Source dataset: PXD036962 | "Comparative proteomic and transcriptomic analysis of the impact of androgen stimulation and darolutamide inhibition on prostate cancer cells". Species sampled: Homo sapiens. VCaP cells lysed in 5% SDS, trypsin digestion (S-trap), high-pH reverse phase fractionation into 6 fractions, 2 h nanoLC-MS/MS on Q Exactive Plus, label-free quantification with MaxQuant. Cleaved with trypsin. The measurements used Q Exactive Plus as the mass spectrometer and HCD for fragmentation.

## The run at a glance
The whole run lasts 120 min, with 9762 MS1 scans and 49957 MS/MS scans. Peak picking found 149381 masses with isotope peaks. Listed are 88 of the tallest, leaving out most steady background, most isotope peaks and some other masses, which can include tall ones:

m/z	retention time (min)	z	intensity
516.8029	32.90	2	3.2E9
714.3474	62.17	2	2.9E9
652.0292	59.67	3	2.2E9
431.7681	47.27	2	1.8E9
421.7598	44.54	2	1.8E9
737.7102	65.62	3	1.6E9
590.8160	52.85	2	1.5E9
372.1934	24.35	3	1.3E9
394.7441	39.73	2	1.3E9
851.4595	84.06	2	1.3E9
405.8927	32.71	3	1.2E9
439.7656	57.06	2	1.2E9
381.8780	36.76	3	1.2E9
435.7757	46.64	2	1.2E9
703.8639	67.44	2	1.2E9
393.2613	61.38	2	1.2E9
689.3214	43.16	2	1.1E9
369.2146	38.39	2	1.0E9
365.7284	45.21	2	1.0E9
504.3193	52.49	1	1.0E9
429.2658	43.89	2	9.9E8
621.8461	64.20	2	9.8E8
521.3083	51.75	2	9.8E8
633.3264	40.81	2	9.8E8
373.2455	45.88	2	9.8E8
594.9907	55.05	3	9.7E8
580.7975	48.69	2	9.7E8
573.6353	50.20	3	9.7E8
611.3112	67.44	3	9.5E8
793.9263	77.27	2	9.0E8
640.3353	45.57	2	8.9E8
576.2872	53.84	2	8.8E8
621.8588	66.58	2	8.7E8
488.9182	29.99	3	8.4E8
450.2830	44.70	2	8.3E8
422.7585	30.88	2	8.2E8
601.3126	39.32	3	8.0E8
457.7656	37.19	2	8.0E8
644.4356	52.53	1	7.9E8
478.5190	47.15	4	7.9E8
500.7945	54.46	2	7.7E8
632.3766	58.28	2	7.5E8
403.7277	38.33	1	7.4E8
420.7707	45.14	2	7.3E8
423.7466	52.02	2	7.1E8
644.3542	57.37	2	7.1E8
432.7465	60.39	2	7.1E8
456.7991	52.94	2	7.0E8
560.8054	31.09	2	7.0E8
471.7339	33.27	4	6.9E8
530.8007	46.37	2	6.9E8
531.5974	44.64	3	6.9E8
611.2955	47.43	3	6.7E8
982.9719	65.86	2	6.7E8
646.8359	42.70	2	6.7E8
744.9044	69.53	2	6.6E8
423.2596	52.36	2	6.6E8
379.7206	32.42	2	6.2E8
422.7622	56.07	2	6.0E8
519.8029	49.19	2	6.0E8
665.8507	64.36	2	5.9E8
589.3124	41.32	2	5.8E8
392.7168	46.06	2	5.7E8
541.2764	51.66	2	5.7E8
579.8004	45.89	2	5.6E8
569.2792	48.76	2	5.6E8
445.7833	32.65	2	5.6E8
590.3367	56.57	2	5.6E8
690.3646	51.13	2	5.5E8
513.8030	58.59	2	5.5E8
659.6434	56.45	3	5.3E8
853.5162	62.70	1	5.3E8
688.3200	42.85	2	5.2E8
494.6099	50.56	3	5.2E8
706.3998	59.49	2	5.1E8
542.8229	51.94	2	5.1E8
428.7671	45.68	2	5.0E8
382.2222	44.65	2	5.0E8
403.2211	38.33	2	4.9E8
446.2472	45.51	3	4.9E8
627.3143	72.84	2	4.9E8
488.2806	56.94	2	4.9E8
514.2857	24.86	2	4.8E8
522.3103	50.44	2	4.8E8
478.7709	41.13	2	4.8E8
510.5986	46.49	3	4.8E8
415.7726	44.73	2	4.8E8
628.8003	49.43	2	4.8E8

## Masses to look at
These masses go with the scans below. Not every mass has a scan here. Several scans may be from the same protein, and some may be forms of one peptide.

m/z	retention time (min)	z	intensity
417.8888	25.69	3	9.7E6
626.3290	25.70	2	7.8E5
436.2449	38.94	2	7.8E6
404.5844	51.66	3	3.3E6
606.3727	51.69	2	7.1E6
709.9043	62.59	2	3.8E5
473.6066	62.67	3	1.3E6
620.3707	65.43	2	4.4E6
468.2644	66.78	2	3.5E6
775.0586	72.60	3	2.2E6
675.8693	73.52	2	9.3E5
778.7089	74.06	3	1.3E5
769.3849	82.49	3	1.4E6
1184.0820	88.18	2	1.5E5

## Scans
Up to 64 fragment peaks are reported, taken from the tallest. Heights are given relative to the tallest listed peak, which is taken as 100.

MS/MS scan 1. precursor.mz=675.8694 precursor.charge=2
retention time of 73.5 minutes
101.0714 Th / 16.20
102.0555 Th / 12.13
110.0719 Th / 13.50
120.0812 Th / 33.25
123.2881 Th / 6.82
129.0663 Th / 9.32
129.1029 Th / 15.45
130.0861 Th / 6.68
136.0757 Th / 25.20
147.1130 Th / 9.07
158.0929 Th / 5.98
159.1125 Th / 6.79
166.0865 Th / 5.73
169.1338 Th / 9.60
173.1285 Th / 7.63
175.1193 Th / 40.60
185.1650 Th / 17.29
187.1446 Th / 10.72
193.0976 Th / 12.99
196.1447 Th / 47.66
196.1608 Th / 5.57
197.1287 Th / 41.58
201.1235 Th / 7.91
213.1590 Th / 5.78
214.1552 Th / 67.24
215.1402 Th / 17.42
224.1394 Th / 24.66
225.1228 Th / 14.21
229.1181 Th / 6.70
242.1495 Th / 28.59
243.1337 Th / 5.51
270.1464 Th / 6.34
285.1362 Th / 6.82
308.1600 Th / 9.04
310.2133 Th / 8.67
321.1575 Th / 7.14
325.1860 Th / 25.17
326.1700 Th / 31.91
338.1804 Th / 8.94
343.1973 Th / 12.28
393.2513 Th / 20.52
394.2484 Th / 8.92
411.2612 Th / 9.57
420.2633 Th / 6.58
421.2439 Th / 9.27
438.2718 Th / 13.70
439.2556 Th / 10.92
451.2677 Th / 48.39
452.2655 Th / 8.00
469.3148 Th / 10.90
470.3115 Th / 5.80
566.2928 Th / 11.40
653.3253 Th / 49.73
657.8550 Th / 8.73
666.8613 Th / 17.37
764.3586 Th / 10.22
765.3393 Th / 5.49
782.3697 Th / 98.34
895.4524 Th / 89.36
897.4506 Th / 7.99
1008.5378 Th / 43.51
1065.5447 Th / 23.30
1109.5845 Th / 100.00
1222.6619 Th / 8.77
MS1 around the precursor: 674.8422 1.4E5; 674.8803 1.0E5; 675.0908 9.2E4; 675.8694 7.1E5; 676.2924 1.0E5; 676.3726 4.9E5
Potential peptides:
  QLTLLESDLYR, probability 99%
Source protein: Son of sevenless homolog 1 (SOS1, Q07889) (or a close relative)
Ion assignments: 101.0714 = a1; 102.0555 = E immonium; 136.0757 = Y immonium; 158.0929 = y1-NH3; 175.1193 = y1; 187.1446 = int(LT-CO); 197.1287 = int(LT-H2O); 201.1235 = int(DL-CO); 214.1552 = a2; 215.1402 = int(LT); 224.1394 = b2-H2O; 225.1228 = b2-NH3; 229.1181 = int(DL); 242.1495 = b2; 243.1337 = int(LE); 321.1575 = y2-NH3; 325.1860 = b3-H2O; 326.1700 = b3-NH3; 338.1804 = y2; 343.1973 = b3; 438.2718 = b4-H2O; 439.2556 = b4-NH3; 451.2677 = y3; 566.2928 = y4; 653.3253 = y5; 666.8613 = precursor-H2O^2; 764.3586 = y6-H2O; 765.3393 = y6-NH3; 782.3697 = y6; 895.4524 = y7; 1008.5378 = y8; 1109.5845 = y9; 1222.6619 = y10

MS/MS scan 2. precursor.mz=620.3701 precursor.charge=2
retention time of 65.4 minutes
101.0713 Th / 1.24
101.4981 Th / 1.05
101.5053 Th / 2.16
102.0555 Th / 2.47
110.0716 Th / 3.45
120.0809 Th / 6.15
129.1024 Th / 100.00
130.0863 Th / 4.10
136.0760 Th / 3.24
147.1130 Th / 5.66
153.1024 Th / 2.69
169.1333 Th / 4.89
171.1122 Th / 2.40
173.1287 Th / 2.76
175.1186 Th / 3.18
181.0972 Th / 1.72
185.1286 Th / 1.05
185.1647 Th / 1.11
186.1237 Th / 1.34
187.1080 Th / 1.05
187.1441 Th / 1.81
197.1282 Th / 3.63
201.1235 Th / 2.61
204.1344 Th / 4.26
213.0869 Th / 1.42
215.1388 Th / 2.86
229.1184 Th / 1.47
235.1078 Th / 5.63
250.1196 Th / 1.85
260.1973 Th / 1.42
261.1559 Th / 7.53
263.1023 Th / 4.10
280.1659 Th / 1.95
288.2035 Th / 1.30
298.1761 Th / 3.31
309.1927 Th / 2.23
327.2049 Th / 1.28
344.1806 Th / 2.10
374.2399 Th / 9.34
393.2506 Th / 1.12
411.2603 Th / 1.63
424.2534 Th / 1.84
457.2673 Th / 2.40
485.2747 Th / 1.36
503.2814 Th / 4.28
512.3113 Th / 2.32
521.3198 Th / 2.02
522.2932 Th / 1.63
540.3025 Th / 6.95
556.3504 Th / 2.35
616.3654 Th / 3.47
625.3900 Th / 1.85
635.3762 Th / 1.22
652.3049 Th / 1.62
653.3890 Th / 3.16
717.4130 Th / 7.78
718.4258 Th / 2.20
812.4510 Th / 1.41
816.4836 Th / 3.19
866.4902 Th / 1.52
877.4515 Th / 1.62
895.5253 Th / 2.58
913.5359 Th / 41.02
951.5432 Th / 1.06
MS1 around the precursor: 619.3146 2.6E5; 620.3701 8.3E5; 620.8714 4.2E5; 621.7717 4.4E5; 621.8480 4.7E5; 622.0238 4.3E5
Potential peptides:
  [Formyl]-GIKPVTLELGGK, probability 85%
Source protein: 4-trimethylaminobutyraldehyde dehydrogenase (ALDH9A1, P49189)
Ion assignments: 102.0555 = E immonium; 129.1024 = y1-H2O; 130.0863 = y1-NH3; 147.1130 = y1; 171.1122 = a2; 181.0972 = b2-H2O; 186.1237 = y2-H2O; 187.1080 = y2-NH3; 204.1344 = y2; 261.1559 = y3; 280.1659 = int(PVT-H2O); 298.1761 = int(PVT); 309.1927 = b3-H2O; 327.2049 = b3; 344.1806 = int(TLE); 374.2399 = y4; 411.2603 = int(PVTL); 424.2534 = b4; 457.2673 = y9^2; 485.2747 = y5-H2O; 503.2814 = y5; 512.3113 = y10-H2O^2; 521.3198 = y10^2; 540.3025 = int(PVTLE); 616.3654 = y6; 653.3890 = int(PVTLEL); 717.4130 = y7; 816.4836 = y8; 866.4902 = b8; 895.5253 = y9-H2O; 913.5359 = y9

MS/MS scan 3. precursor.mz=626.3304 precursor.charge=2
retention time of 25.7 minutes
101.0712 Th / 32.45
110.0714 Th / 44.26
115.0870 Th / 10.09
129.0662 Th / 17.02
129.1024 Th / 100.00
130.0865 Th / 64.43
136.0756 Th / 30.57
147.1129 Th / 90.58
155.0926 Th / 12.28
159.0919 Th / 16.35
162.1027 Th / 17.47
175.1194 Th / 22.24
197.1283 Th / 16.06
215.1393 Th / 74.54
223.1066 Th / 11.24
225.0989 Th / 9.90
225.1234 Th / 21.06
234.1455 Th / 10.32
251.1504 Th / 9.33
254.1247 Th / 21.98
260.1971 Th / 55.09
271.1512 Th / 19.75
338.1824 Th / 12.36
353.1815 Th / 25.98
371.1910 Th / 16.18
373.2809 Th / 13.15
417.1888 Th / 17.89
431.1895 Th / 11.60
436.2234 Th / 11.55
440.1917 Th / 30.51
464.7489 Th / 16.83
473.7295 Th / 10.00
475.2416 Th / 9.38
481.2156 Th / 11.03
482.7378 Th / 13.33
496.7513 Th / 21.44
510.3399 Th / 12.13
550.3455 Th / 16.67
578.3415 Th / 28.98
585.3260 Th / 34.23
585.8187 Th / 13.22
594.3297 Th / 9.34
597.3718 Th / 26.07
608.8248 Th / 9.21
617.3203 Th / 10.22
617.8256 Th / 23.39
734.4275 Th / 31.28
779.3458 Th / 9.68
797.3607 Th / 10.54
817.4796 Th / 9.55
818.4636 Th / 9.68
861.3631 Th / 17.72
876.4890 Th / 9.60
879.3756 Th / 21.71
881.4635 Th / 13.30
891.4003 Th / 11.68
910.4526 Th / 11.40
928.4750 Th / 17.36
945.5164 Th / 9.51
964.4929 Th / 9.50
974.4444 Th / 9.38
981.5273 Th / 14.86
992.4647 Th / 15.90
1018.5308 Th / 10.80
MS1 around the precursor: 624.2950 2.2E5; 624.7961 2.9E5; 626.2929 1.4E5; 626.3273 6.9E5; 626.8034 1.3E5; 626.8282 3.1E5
Potential peptides:
  ELQM[Oxidation]HSHLLK, probability 99%
Source protein: 2-oxoadipate dehydrogenase complex component E1 (DHTKD1, Q96HY7)
Ion assignments: 101.0712 = Q immonium; 110.0714 = H immonium; 129.1024 = y1-H2O; 130.0865 = y1-NH3; 147.1129 = y1; 215.1393 = a2; 225.0989 = int(HS); 225.1234 = b2-H2O; 251.1504 = int(HL); 260.1971 = y2; 338.1824 = int(SHL); 353.1815 = b3-H2O; 371.1910 = b3; 373.2809 = y3; 431.1895 = b7-H2O^2; 440.1917 = b7^2; 475.2416 = int(HSHL); 496.7513 = y8-NH3^2; 510.3399 = y4; 594.3297 = precursor-CH4SO^2; 597.3718 = y5; 617.3203 = precursor-H2O^2; 734.4275 = y6; 861.3631 = b7-H2O; 879.3756 = b7; 881.4635 = y7; 974.4444 = b8-H2O; 992.4647 = b8

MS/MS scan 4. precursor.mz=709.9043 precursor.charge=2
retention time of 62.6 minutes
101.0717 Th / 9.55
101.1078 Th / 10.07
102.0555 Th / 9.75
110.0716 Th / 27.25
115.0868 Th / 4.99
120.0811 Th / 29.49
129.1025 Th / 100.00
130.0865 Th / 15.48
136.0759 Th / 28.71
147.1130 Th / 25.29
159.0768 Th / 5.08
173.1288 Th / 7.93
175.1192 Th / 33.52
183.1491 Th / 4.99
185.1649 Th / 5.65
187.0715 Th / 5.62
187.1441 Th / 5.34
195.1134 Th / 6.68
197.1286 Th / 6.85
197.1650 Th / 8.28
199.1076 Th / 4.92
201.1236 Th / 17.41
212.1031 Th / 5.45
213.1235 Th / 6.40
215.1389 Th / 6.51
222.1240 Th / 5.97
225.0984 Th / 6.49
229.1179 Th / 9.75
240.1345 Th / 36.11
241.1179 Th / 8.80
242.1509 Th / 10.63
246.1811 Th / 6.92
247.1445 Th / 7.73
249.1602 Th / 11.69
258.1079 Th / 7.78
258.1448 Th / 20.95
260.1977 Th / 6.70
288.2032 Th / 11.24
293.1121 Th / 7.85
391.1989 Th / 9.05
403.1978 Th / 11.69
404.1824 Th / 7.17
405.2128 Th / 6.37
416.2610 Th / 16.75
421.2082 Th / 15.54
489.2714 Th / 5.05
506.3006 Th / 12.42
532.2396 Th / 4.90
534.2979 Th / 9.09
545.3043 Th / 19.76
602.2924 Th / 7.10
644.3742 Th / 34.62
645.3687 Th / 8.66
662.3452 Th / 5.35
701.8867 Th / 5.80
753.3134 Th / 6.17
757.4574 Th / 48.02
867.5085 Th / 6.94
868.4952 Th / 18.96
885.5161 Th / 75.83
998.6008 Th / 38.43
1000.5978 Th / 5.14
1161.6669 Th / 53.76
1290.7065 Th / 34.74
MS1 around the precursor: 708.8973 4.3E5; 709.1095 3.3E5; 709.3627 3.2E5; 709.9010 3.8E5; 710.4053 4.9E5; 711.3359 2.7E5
Potential peptides:
  KEYIQLVEQLR, probability 99%
Source protein: Very low-density lipoprotein receptor (VLDLR, P98155)
Ion assignments: 101.0717 = Q immonium; 101.1078 = a1; 102.0555 = E immonium; 136.0759 = Y immonium; 175.1192 = y1; 201.1236 = int(VE-CO); 229.1179 = int(VE); 240.1345 = b2-H2O; 241.1179 = b2-NH3; 242.1509 = int(IQ); 258.1079 = int(EQ); 258.1448 = b2; 288.2032 = y2; 293.1121 = int(EY); 403.1978 = b3-H2O; 404.1824 = b3-NH3; 405.2128 = int(YIQ); 416.2610 = y3; 421.2082 = b3; 506.3006 = a4; 534.2979 = b4; 545.3043 = y4; 644.3742 = y5; 662.3452 = b5; 757.4574 = y6; 867.5085 = y7-H2O; 868.4952 = y7-NH3; 885.5161 = y7; 998.6008 = y8; 1161.6669 = y9; 1290.7065 = y10

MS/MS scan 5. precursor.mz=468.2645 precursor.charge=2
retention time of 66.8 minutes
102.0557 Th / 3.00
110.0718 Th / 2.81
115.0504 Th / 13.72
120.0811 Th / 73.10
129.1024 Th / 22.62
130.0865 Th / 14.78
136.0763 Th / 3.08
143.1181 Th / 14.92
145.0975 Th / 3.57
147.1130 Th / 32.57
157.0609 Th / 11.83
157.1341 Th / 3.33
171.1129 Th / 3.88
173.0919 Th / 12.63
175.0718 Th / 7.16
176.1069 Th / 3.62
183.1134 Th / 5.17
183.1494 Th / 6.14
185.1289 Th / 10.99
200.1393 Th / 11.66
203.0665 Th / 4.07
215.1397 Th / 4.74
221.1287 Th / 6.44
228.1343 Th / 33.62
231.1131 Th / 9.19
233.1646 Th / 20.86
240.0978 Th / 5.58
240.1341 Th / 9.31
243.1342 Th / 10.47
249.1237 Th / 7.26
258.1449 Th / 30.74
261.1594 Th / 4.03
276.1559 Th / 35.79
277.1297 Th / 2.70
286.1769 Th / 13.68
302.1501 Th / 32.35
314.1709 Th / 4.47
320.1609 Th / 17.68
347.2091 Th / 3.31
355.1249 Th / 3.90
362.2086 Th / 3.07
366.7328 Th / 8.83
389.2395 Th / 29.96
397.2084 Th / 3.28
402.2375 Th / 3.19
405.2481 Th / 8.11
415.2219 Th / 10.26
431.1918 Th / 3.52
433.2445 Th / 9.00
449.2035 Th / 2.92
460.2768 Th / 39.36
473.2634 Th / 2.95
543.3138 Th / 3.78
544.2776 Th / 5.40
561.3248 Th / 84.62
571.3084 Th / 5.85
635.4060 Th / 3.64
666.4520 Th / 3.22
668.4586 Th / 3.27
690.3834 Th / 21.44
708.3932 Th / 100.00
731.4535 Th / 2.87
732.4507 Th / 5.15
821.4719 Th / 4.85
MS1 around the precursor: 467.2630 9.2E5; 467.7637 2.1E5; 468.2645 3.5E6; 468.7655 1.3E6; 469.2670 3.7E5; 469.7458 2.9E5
Potential peptides:
  GGLFTALEK, probability 99%
Source protein: Chromodomain-helicase-DNA-binding protein 1-like (CHD1L, Q86WJ1)
Ion assignments: 102.0557 = E immonium; 115.0504 = b2; 120.0811 = F immonium; 129.1024 = y1-H2O; 130.0865 = y1-NH3; 143.1181 = int(GL-CO); 145.0975 = int(TA-CO); 147.1130 = y1; 157.1341 = int(AL-CO); 171.1129 = int(GL); 173.0919 = int(TA); 185.1289 = int(AL); 200.1393 = a3; 215.1397 = int(LE-CO); 221.1287 = int(FT-CO); 228.1343 = b3; 231.1131 = int(FT-H2O); 233.1646 = int(LF-CO); 243.1342 = int(LE); 249.1237 = int(FT); 258.1449 = y2-H2O; 261.1594 = int(LF); 276.1559 = y2; 286.1769 = int(TAL); 302.1501 = int(FTA-H2O); 314.1709 = int(ALE); 320.1609 = int(FTA); 362.2086 = int(LFT); 389.2395 = y3; 402.2375 = y7-H2O^2; 415.2219 = int(TALE); 433.2445 = int(LFTA); 460.2768 = y4; 543.3138 = y5-H2O; 561.3248 = y5; 690.3834 = y6-H2O; 708.3932 = y6; 821.4719 = y7

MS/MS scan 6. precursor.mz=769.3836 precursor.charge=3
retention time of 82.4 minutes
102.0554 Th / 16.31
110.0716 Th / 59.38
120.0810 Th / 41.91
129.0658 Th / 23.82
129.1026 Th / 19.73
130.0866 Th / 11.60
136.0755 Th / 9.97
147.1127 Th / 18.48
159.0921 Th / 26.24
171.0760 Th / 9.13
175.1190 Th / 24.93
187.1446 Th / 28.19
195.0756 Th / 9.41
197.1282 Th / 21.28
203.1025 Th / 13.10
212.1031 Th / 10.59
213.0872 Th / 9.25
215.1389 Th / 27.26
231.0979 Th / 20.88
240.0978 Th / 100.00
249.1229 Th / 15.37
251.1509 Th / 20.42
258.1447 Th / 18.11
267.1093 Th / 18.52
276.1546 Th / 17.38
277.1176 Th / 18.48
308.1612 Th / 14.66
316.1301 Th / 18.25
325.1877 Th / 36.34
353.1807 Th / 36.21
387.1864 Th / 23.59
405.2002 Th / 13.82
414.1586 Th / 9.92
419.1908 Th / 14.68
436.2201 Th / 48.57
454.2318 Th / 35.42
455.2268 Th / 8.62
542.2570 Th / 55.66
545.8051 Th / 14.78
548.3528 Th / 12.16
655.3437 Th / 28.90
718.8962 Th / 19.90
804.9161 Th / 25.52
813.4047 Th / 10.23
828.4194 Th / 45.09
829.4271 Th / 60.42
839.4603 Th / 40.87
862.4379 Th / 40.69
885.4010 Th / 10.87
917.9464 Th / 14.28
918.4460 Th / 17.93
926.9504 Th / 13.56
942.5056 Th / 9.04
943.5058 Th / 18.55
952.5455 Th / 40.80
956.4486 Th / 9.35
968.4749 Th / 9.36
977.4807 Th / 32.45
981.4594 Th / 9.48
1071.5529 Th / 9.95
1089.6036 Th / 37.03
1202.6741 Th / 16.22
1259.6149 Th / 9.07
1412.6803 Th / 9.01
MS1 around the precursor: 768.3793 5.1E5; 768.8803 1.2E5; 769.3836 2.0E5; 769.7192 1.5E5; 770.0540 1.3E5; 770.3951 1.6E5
Potential peptides:
  [Gln->pyro-Glu]-QQLTEDGDSFLHLAIIHEEK, probability 99%
Source protein: NF-kappa-B inhibitor alpha (NFKBIA, P25963)
Ion assignments: 102.0554 = E immonium; 110.0716 = H immonium; 120.0810 = F immonium; 129.1026 = y1-H2O; 130.0866 = y1-NH3; 147.1127 = y1; 187.1446 = int(LT-CO); 197.1282 = int(LT-H2O); 203.1025 = y3^2; 212.1031 = a2; 213.0872 = int(TE-H2O); 215.1389 = int(LT); 231.0979 = int(TE); 240.0978 = b2; 251.1509 = int(LH); 258.1447 = y2-H2O; 267.1093 = int(HE); 276.1546 = y2; 325.1877 = a3; 353.1807 = b3; 387.1864 = y3-H2O; 405.2002 = y3; 436.2201 = b4-H2O; 454.2318 = b4; 542.2570 = y4; 655.3437 = y5; 718.8962 = y12^2; 804.9161 = y14^2; 839.4603 = y7; 862.4379 = y15^2; 917.9464 = y16-H2O^2; 918.4460 = y16-NH3^2; 926.9504 = y16^2; 952.5455 = y8; 968.4749 = y17-H2O^2; 977.4807 = y17^2; 1089.6036 = y9; 1202.6741 = y10

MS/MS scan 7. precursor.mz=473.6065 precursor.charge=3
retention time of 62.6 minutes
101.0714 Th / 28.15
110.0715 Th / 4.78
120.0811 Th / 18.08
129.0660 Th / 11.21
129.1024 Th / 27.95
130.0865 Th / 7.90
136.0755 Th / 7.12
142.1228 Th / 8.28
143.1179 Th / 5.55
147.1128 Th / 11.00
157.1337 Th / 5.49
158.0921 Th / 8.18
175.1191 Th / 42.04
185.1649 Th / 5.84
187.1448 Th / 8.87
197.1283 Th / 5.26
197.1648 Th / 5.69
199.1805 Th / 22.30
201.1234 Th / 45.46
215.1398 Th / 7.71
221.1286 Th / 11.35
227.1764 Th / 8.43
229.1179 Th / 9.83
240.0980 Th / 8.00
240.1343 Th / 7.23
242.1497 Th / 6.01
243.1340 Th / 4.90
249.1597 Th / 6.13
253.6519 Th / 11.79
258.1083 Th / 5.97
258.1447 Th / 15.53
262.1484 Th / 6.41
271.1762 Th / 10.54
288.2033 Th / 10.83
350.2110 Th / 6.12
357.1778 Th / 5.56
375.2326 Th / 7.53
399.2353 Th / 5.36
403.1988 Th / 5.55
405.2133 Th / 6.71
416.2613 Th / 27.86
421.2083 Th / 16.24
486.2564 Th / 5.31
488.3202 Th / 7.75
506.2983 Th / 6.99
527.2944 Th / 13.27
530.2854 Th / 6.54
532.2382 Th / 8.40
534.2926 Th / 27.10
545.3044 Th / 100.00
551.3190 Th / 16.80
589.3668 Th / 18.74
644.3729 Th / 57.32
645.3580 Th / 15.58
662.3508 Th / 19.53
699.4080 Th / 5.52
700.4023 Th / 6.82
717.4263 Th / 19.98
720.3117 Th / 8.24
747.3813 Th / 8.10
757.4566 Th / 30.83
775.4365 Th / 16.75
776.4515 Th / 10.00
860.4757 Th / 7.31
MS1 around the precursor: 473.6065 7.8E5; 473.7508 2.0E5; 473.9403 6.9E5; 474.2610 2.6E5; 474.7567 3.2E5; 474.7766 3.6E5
Same neutral mass as scan 4, in a different charge state and at about the same time. Recurring here: that scan's b4, b5, y1, y2, y3, y4, y5 and y6.
Potential peptides:
  KEYIQLVEQLR, probability 99%
Source protein: Very low-density lipoprotein receptor (VLDLR, P98155)
Ion assignments: 101.0714 = Q immonium; 136.0755 = Y immonium; 158.0921 = y1-NH3; 175.1191 = y1; 201.1234 = int(VE-CO); 229.1179 = int(VE); 240.0980 = int(EQ-H2O); 240.1343 = b2-H2O; 242.1497 = int(IQ); 258.1083 = int(EQ); 258.1447 = b2; 271.1762 = y2-NH3; 288.2033 = y2; 357.1778 = int(VEQ); 399.2353 = y3-NH3; 403.1988 = b3-H2O; 405.2133 = int(YIQ); 416.2613 = y3; 421.2083 = b3; 506.2983 = a4; 527.2944 = y4-H2O; 534.2926 = b4; 545.3044 = y4; 644.3729 = y5; 662.3508 = b5; 757.4566 = y6; 775.4365 = b6

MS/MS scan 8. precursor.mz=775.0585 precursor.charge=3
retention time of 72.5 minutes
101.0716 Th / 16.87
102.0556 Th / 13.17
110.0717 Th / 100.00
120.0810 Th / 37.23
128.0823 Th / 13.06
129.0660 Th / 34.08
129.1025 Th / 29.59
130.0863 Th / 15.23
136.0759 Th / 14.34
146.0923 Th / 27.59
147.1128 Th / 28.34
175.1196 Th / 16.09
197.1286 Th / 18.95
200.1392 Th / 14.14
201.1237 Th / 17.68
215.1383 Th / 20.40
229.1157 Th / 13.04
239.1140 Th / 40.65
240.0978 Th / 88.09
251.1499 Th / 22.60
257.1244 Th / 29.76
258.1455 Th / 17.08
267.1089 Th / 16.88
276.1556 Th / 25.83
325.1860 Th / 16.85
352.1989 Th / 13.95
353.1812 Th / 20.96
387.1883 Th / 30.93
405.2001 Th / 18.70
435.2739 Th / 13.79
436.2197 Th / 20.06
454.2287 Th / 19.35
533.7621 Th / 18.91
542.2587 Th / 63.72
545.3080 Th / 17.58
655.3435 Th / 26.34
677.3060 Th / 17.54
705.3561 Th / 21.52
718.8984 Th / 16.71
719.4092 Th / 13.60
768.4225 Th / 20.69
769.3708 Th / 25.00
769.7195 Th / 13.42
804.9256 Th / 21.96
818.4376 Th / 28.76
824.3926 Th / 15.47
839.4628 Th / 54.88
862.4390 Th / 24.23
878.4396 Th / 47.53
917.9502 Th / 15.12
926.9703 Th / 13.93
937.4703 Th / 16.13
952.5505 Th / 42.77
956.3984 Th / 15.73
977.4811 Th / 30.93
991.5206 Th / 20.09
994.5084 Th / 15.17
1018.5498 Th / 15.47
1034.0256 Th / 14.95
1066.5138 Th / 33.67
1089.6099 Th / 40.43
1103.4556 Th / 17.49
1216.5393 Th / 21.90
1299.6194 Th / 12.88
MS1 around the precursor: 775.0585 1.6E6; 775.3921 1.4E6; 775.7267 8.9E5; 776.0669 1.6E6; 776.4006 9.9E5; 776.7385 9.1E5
Compared with scan 6, this peptide measures about 17.02 Da heavier. Shared peaks include scan 6's y7, y8, y9, y12^2, y14^2, y15^2, y16^2 and y17^2. Moved by the same mass: that scan's b2 to 257.1244.
Potential peptides:
  QQLTEDGDSFLHLAIIHEEK, probability 99%
Source protein: NF-kappa-B inhibitor alpha (NFKBIA, P25963)
Ion assignments: 101.0716 = a1; 102.0556 = E immonium; 110.0717 = H immonium; 120.0810 = F immonium; 129.1025 = y1-H2O; 130.0863 = y1-NH3; 147.1128 = y1; 197.1286 = int(LT-H2O); 215.1383 = int(LT); 239.1140 = b2-H2O; 240.0978 = b2-NH3; 251.1499 = int(LH); 257.1244 = b2; 258.1455 = y2-H2O; 267.1089 = int(HE); 276.1556 = y2; 352.1989 = b3-H2O; 353.1812 = b3-NH3; 387.1883 = y3-H2O; 405.2001 = y3; 435.2739 = int(LHLA); 454.2287 = b4-NH3; 542.2587 = y4; 545.3080 = y9^2; 655.3435 = y5; 677.3060 = b12-H2O^2; 718.8984 = y12^2; 768.4225 = y6; 804.9256 = y14^2; 839.4628 = y7; 862.4390 = y15^2; 917.9502 = y16-H2O^2; 926.9703 = y16^2; 952.5505 = y8; 956.3984 = b9-H2O; 977.4811 = y17^2; 1034.0256 = y18^2; 1089.6099 = y9; 1103.4556 = b10-H2O; 1216.5393 = b11-H2O

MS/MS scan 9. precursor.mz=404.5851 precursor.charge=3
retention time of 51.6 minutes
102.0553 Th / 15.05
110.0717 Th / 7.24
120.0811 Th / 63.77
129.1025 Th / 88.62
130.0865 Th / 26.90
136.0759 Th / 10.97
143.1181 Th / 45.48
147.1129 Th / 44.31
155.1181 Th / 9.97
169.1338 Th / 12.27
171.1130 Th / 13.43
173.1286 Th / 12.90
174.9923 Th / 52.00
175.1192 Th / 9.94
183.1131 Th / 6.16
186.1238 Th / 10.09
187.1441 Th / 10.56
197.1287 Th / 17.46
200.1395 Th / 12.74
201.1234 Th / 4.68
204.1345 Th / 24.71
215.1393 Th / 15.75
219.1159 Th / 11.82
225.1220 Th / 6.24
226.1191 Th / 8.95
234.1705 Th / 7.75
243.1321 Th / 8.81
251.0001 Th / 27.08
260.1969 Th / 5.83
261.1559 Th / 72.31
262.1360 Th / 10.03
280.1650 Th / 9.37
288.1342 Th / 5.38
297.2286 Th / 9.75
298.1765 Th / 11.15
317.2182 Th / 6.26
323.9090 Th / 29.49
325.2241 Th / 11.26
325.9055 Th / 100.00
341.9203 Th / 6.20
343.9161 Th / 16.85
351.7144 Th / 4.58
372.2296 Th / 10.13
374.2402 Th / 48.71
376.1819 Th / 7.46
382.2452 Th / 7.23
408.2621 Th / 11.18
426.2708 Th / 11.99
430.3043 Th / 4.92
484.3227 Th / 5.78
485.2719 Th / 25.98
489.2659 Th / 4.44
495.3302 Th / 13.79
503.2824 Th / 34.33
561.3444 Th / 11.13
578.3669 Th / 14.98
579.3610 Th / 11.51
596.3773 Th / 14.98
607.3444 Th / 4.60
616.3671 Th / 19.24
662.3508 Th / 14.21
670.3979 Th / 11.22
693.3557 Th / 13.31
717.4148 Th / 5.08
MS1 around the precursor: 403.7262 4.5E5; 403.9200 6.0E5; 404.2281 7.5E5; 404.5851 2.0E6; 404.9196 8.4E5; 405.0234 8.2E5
Relative to scan 2, this peptide measures about 27.99 Da lighter. The peaks in common include scan 2's y1, y2, y3, y4, y5, y6 and y7.
Potential peptides:
  GIKPVTLELGGK, probability 99%
Source protein: 4-trimethylaminobutyraldehyde dehydrogenase (ALDH9A1, P49189)
Ion assignments: 102.0553 = E immonium; 129.1025 = y1-H2O; 130.0865 = y1-NH3; 143.1181 = a2; 147.1129 = y1; 171.1130 = b2; 186.1238 = y2-H2O; 204.1345 = y2; 261.1559 = y3; 280.1650 = int(PVT-H2O); 298.1765 = int(PVT); 325.2241 = int(KPV); 374.2402 = y4; 426.2708 = int(KPVT); 485.2719 = y5-H2O; 495.3302 = b5; 503.2824 = y5; 578.3669 = b6-H2O; 596.3773 = b6; 616.3671 = y6; 717.4148 = y7

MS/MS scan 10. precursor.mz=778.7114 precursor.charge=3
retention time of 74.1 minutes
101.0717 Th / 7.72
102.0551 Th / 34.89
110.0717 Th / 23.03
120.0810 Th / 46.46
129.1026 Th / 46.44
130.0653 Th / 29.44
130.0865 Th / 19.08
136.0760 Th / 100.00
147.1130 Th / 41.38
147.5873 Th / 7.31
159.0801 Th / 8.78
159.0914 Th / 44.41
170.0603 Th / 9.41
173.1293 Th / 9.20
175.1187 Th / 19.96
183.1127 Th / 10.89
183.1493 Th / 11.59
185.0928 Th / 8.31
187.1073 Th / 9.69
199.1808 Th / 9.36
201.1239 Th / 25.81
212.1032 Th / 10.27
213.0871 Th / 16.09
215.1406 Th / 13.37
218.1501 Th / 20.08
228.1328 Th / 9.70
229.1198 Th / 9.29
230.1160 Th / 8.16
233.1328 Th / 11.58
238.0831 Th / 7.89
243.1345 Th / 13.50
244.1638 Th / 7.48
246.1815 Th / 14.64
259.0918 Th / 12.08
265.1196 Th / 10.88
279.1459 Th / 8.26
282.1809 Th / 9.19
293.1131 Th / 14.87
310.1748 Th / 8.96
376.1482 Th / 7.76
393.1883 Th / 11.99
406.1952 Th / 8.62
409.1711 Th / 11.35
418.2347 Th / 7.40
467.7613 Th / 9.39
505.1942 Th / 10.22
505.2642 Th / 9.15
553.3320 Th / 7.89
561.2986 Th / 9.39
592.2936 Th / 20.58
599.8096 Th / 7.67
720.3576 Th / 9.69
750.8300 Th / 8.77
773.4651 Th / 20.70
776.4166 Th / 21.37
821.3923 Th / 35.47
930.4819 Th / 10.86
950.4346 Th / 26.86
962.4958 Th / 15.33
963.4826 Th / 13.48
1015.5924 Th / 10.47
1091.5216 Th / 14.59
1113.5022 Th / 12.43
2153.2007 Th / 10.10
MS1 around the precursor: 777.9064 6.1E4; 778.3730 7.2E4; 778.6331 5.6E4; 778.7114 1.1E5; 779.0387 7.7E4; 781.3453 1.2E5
Potential peptides:
  KELYELWEEYETQSSAEAK selected as M+1, probability 90%
Source protein: 5'-deoxynucleotidase HDDC2 (HDDC2, Q7Z4H3)
Ion assignments: 101.0717 = Q immonium; 102.0551 = E immonium; 129.1026 = y1-H2O; 130.0865 = y1-NH3; 136.0760 = Y immonium; 147.1130 = y1; 159.0914 = W immonium; 201.1239 = y2-NH3; 218.1501 = y2; 406.1952 = int(ELY); 418.2347 = y4; 505.2642 = y5; 592.2936 = y6; 720.3576 = y7; 776.4166 = b6; 821.3923 = y8; 950.4346 = y9; 962.4958 = b7; 1091.5216 = b8; 1113.5022 = y10

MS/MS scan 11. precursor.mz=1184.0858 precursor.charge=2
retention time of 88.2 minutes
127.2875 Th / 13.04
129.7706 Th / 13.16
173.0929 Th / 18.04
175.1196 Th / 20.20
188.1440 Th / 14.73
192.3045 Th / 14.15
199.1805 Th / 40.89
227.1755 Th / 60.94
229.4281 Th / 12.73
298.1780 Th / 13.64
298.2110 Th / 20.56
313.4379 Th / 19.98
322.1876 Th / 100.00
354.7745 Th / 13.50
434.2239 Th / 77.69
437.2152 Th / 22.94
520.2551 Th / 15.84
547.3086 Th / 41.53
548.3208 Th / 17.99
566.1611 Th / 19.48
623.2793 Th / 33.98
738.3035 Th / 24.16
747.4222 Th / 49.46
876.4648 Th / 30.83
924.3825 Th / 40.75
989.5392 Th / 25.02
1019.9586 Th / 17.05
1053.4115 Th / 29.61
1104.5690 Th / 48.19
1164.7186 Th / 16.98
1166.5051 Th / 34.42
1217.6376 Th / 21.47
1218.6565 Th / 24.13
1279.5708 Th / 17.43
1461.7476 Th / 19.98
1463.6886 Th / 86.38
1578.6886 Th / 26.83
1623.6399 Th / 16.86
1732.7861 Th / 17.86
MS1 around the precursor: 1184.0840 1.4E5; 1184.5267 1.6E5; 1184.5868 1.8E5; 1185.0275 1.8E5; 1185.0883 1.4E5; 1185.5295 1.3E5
Potential peptides:
  LLASEGSTM[Oxidation]DEIDLESILGETK, probability 90%
Source protein: Chromodomain-helicase-DNA-binding protein 1-like (CHD1L, Q86WJ1)
Ion assignments: 199.1805 = a2; 227.1755 = b2; 298.2110 = b3; 434.2239 = y4; 547.3086 = y5; 747.4222 = y7; 876.4648 = y8; 989.5392 = y9; 1104.5690 = y10; 1461.7476 = y13

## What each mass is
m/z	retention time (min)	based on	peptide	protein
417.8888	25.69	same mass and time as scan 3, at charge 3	ELQM[Oxidation]HSHLLK	DHTKD1
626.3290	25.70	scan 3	ELQM[Oxidation]HSHLLK	DHTKD1
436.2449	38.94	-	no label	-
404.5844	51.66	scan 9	GIKPVTLELGGK	ALDH9A1
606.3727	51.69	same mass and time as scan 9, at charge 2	GIKPVTLELGGK	ALDH9A1
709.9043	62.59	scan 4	KEYIQLVEQLR	VLDLR
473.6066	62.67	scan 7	KEYIQLVEQLR	VLDLR
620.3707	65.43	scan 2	[Formyl]-GIKPVTLELGGK	ALDH9A1
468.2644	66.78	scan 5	GGLFTALEK	CHD1L
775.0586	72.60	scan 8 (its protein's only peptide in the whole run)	QQLTEDGDSFLHLAIIHEEK	NFKBIA (rests on one peptide)
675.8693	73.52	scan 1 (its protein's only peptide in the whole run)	QLTLLESDLYR	SOS1 (or a close relative) (rests on one peptide)
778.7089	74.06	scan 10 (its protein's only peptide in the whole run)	KELYELWEEYETQSSAEAK selected as M+1	HDDC2 (rests on one peptide)
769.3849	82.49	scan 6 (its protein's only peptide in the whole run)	[Gln->pyro-Glu]-QQLTEDGDSFLHLAIIHEEK	NFKBIA (rests on one peptide)
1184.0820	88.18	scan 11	LLASEGSTM[Oxidation]DEIDLESILGETK	CHD1L

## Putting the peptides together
- Scans 5 and 11: 2 peptides of Chromodomain-helicase-DNA-binding protein 1-like (CHD1L, Q86WJ1). These scans cover residues 525-546 and 749-757 of its 897 residues.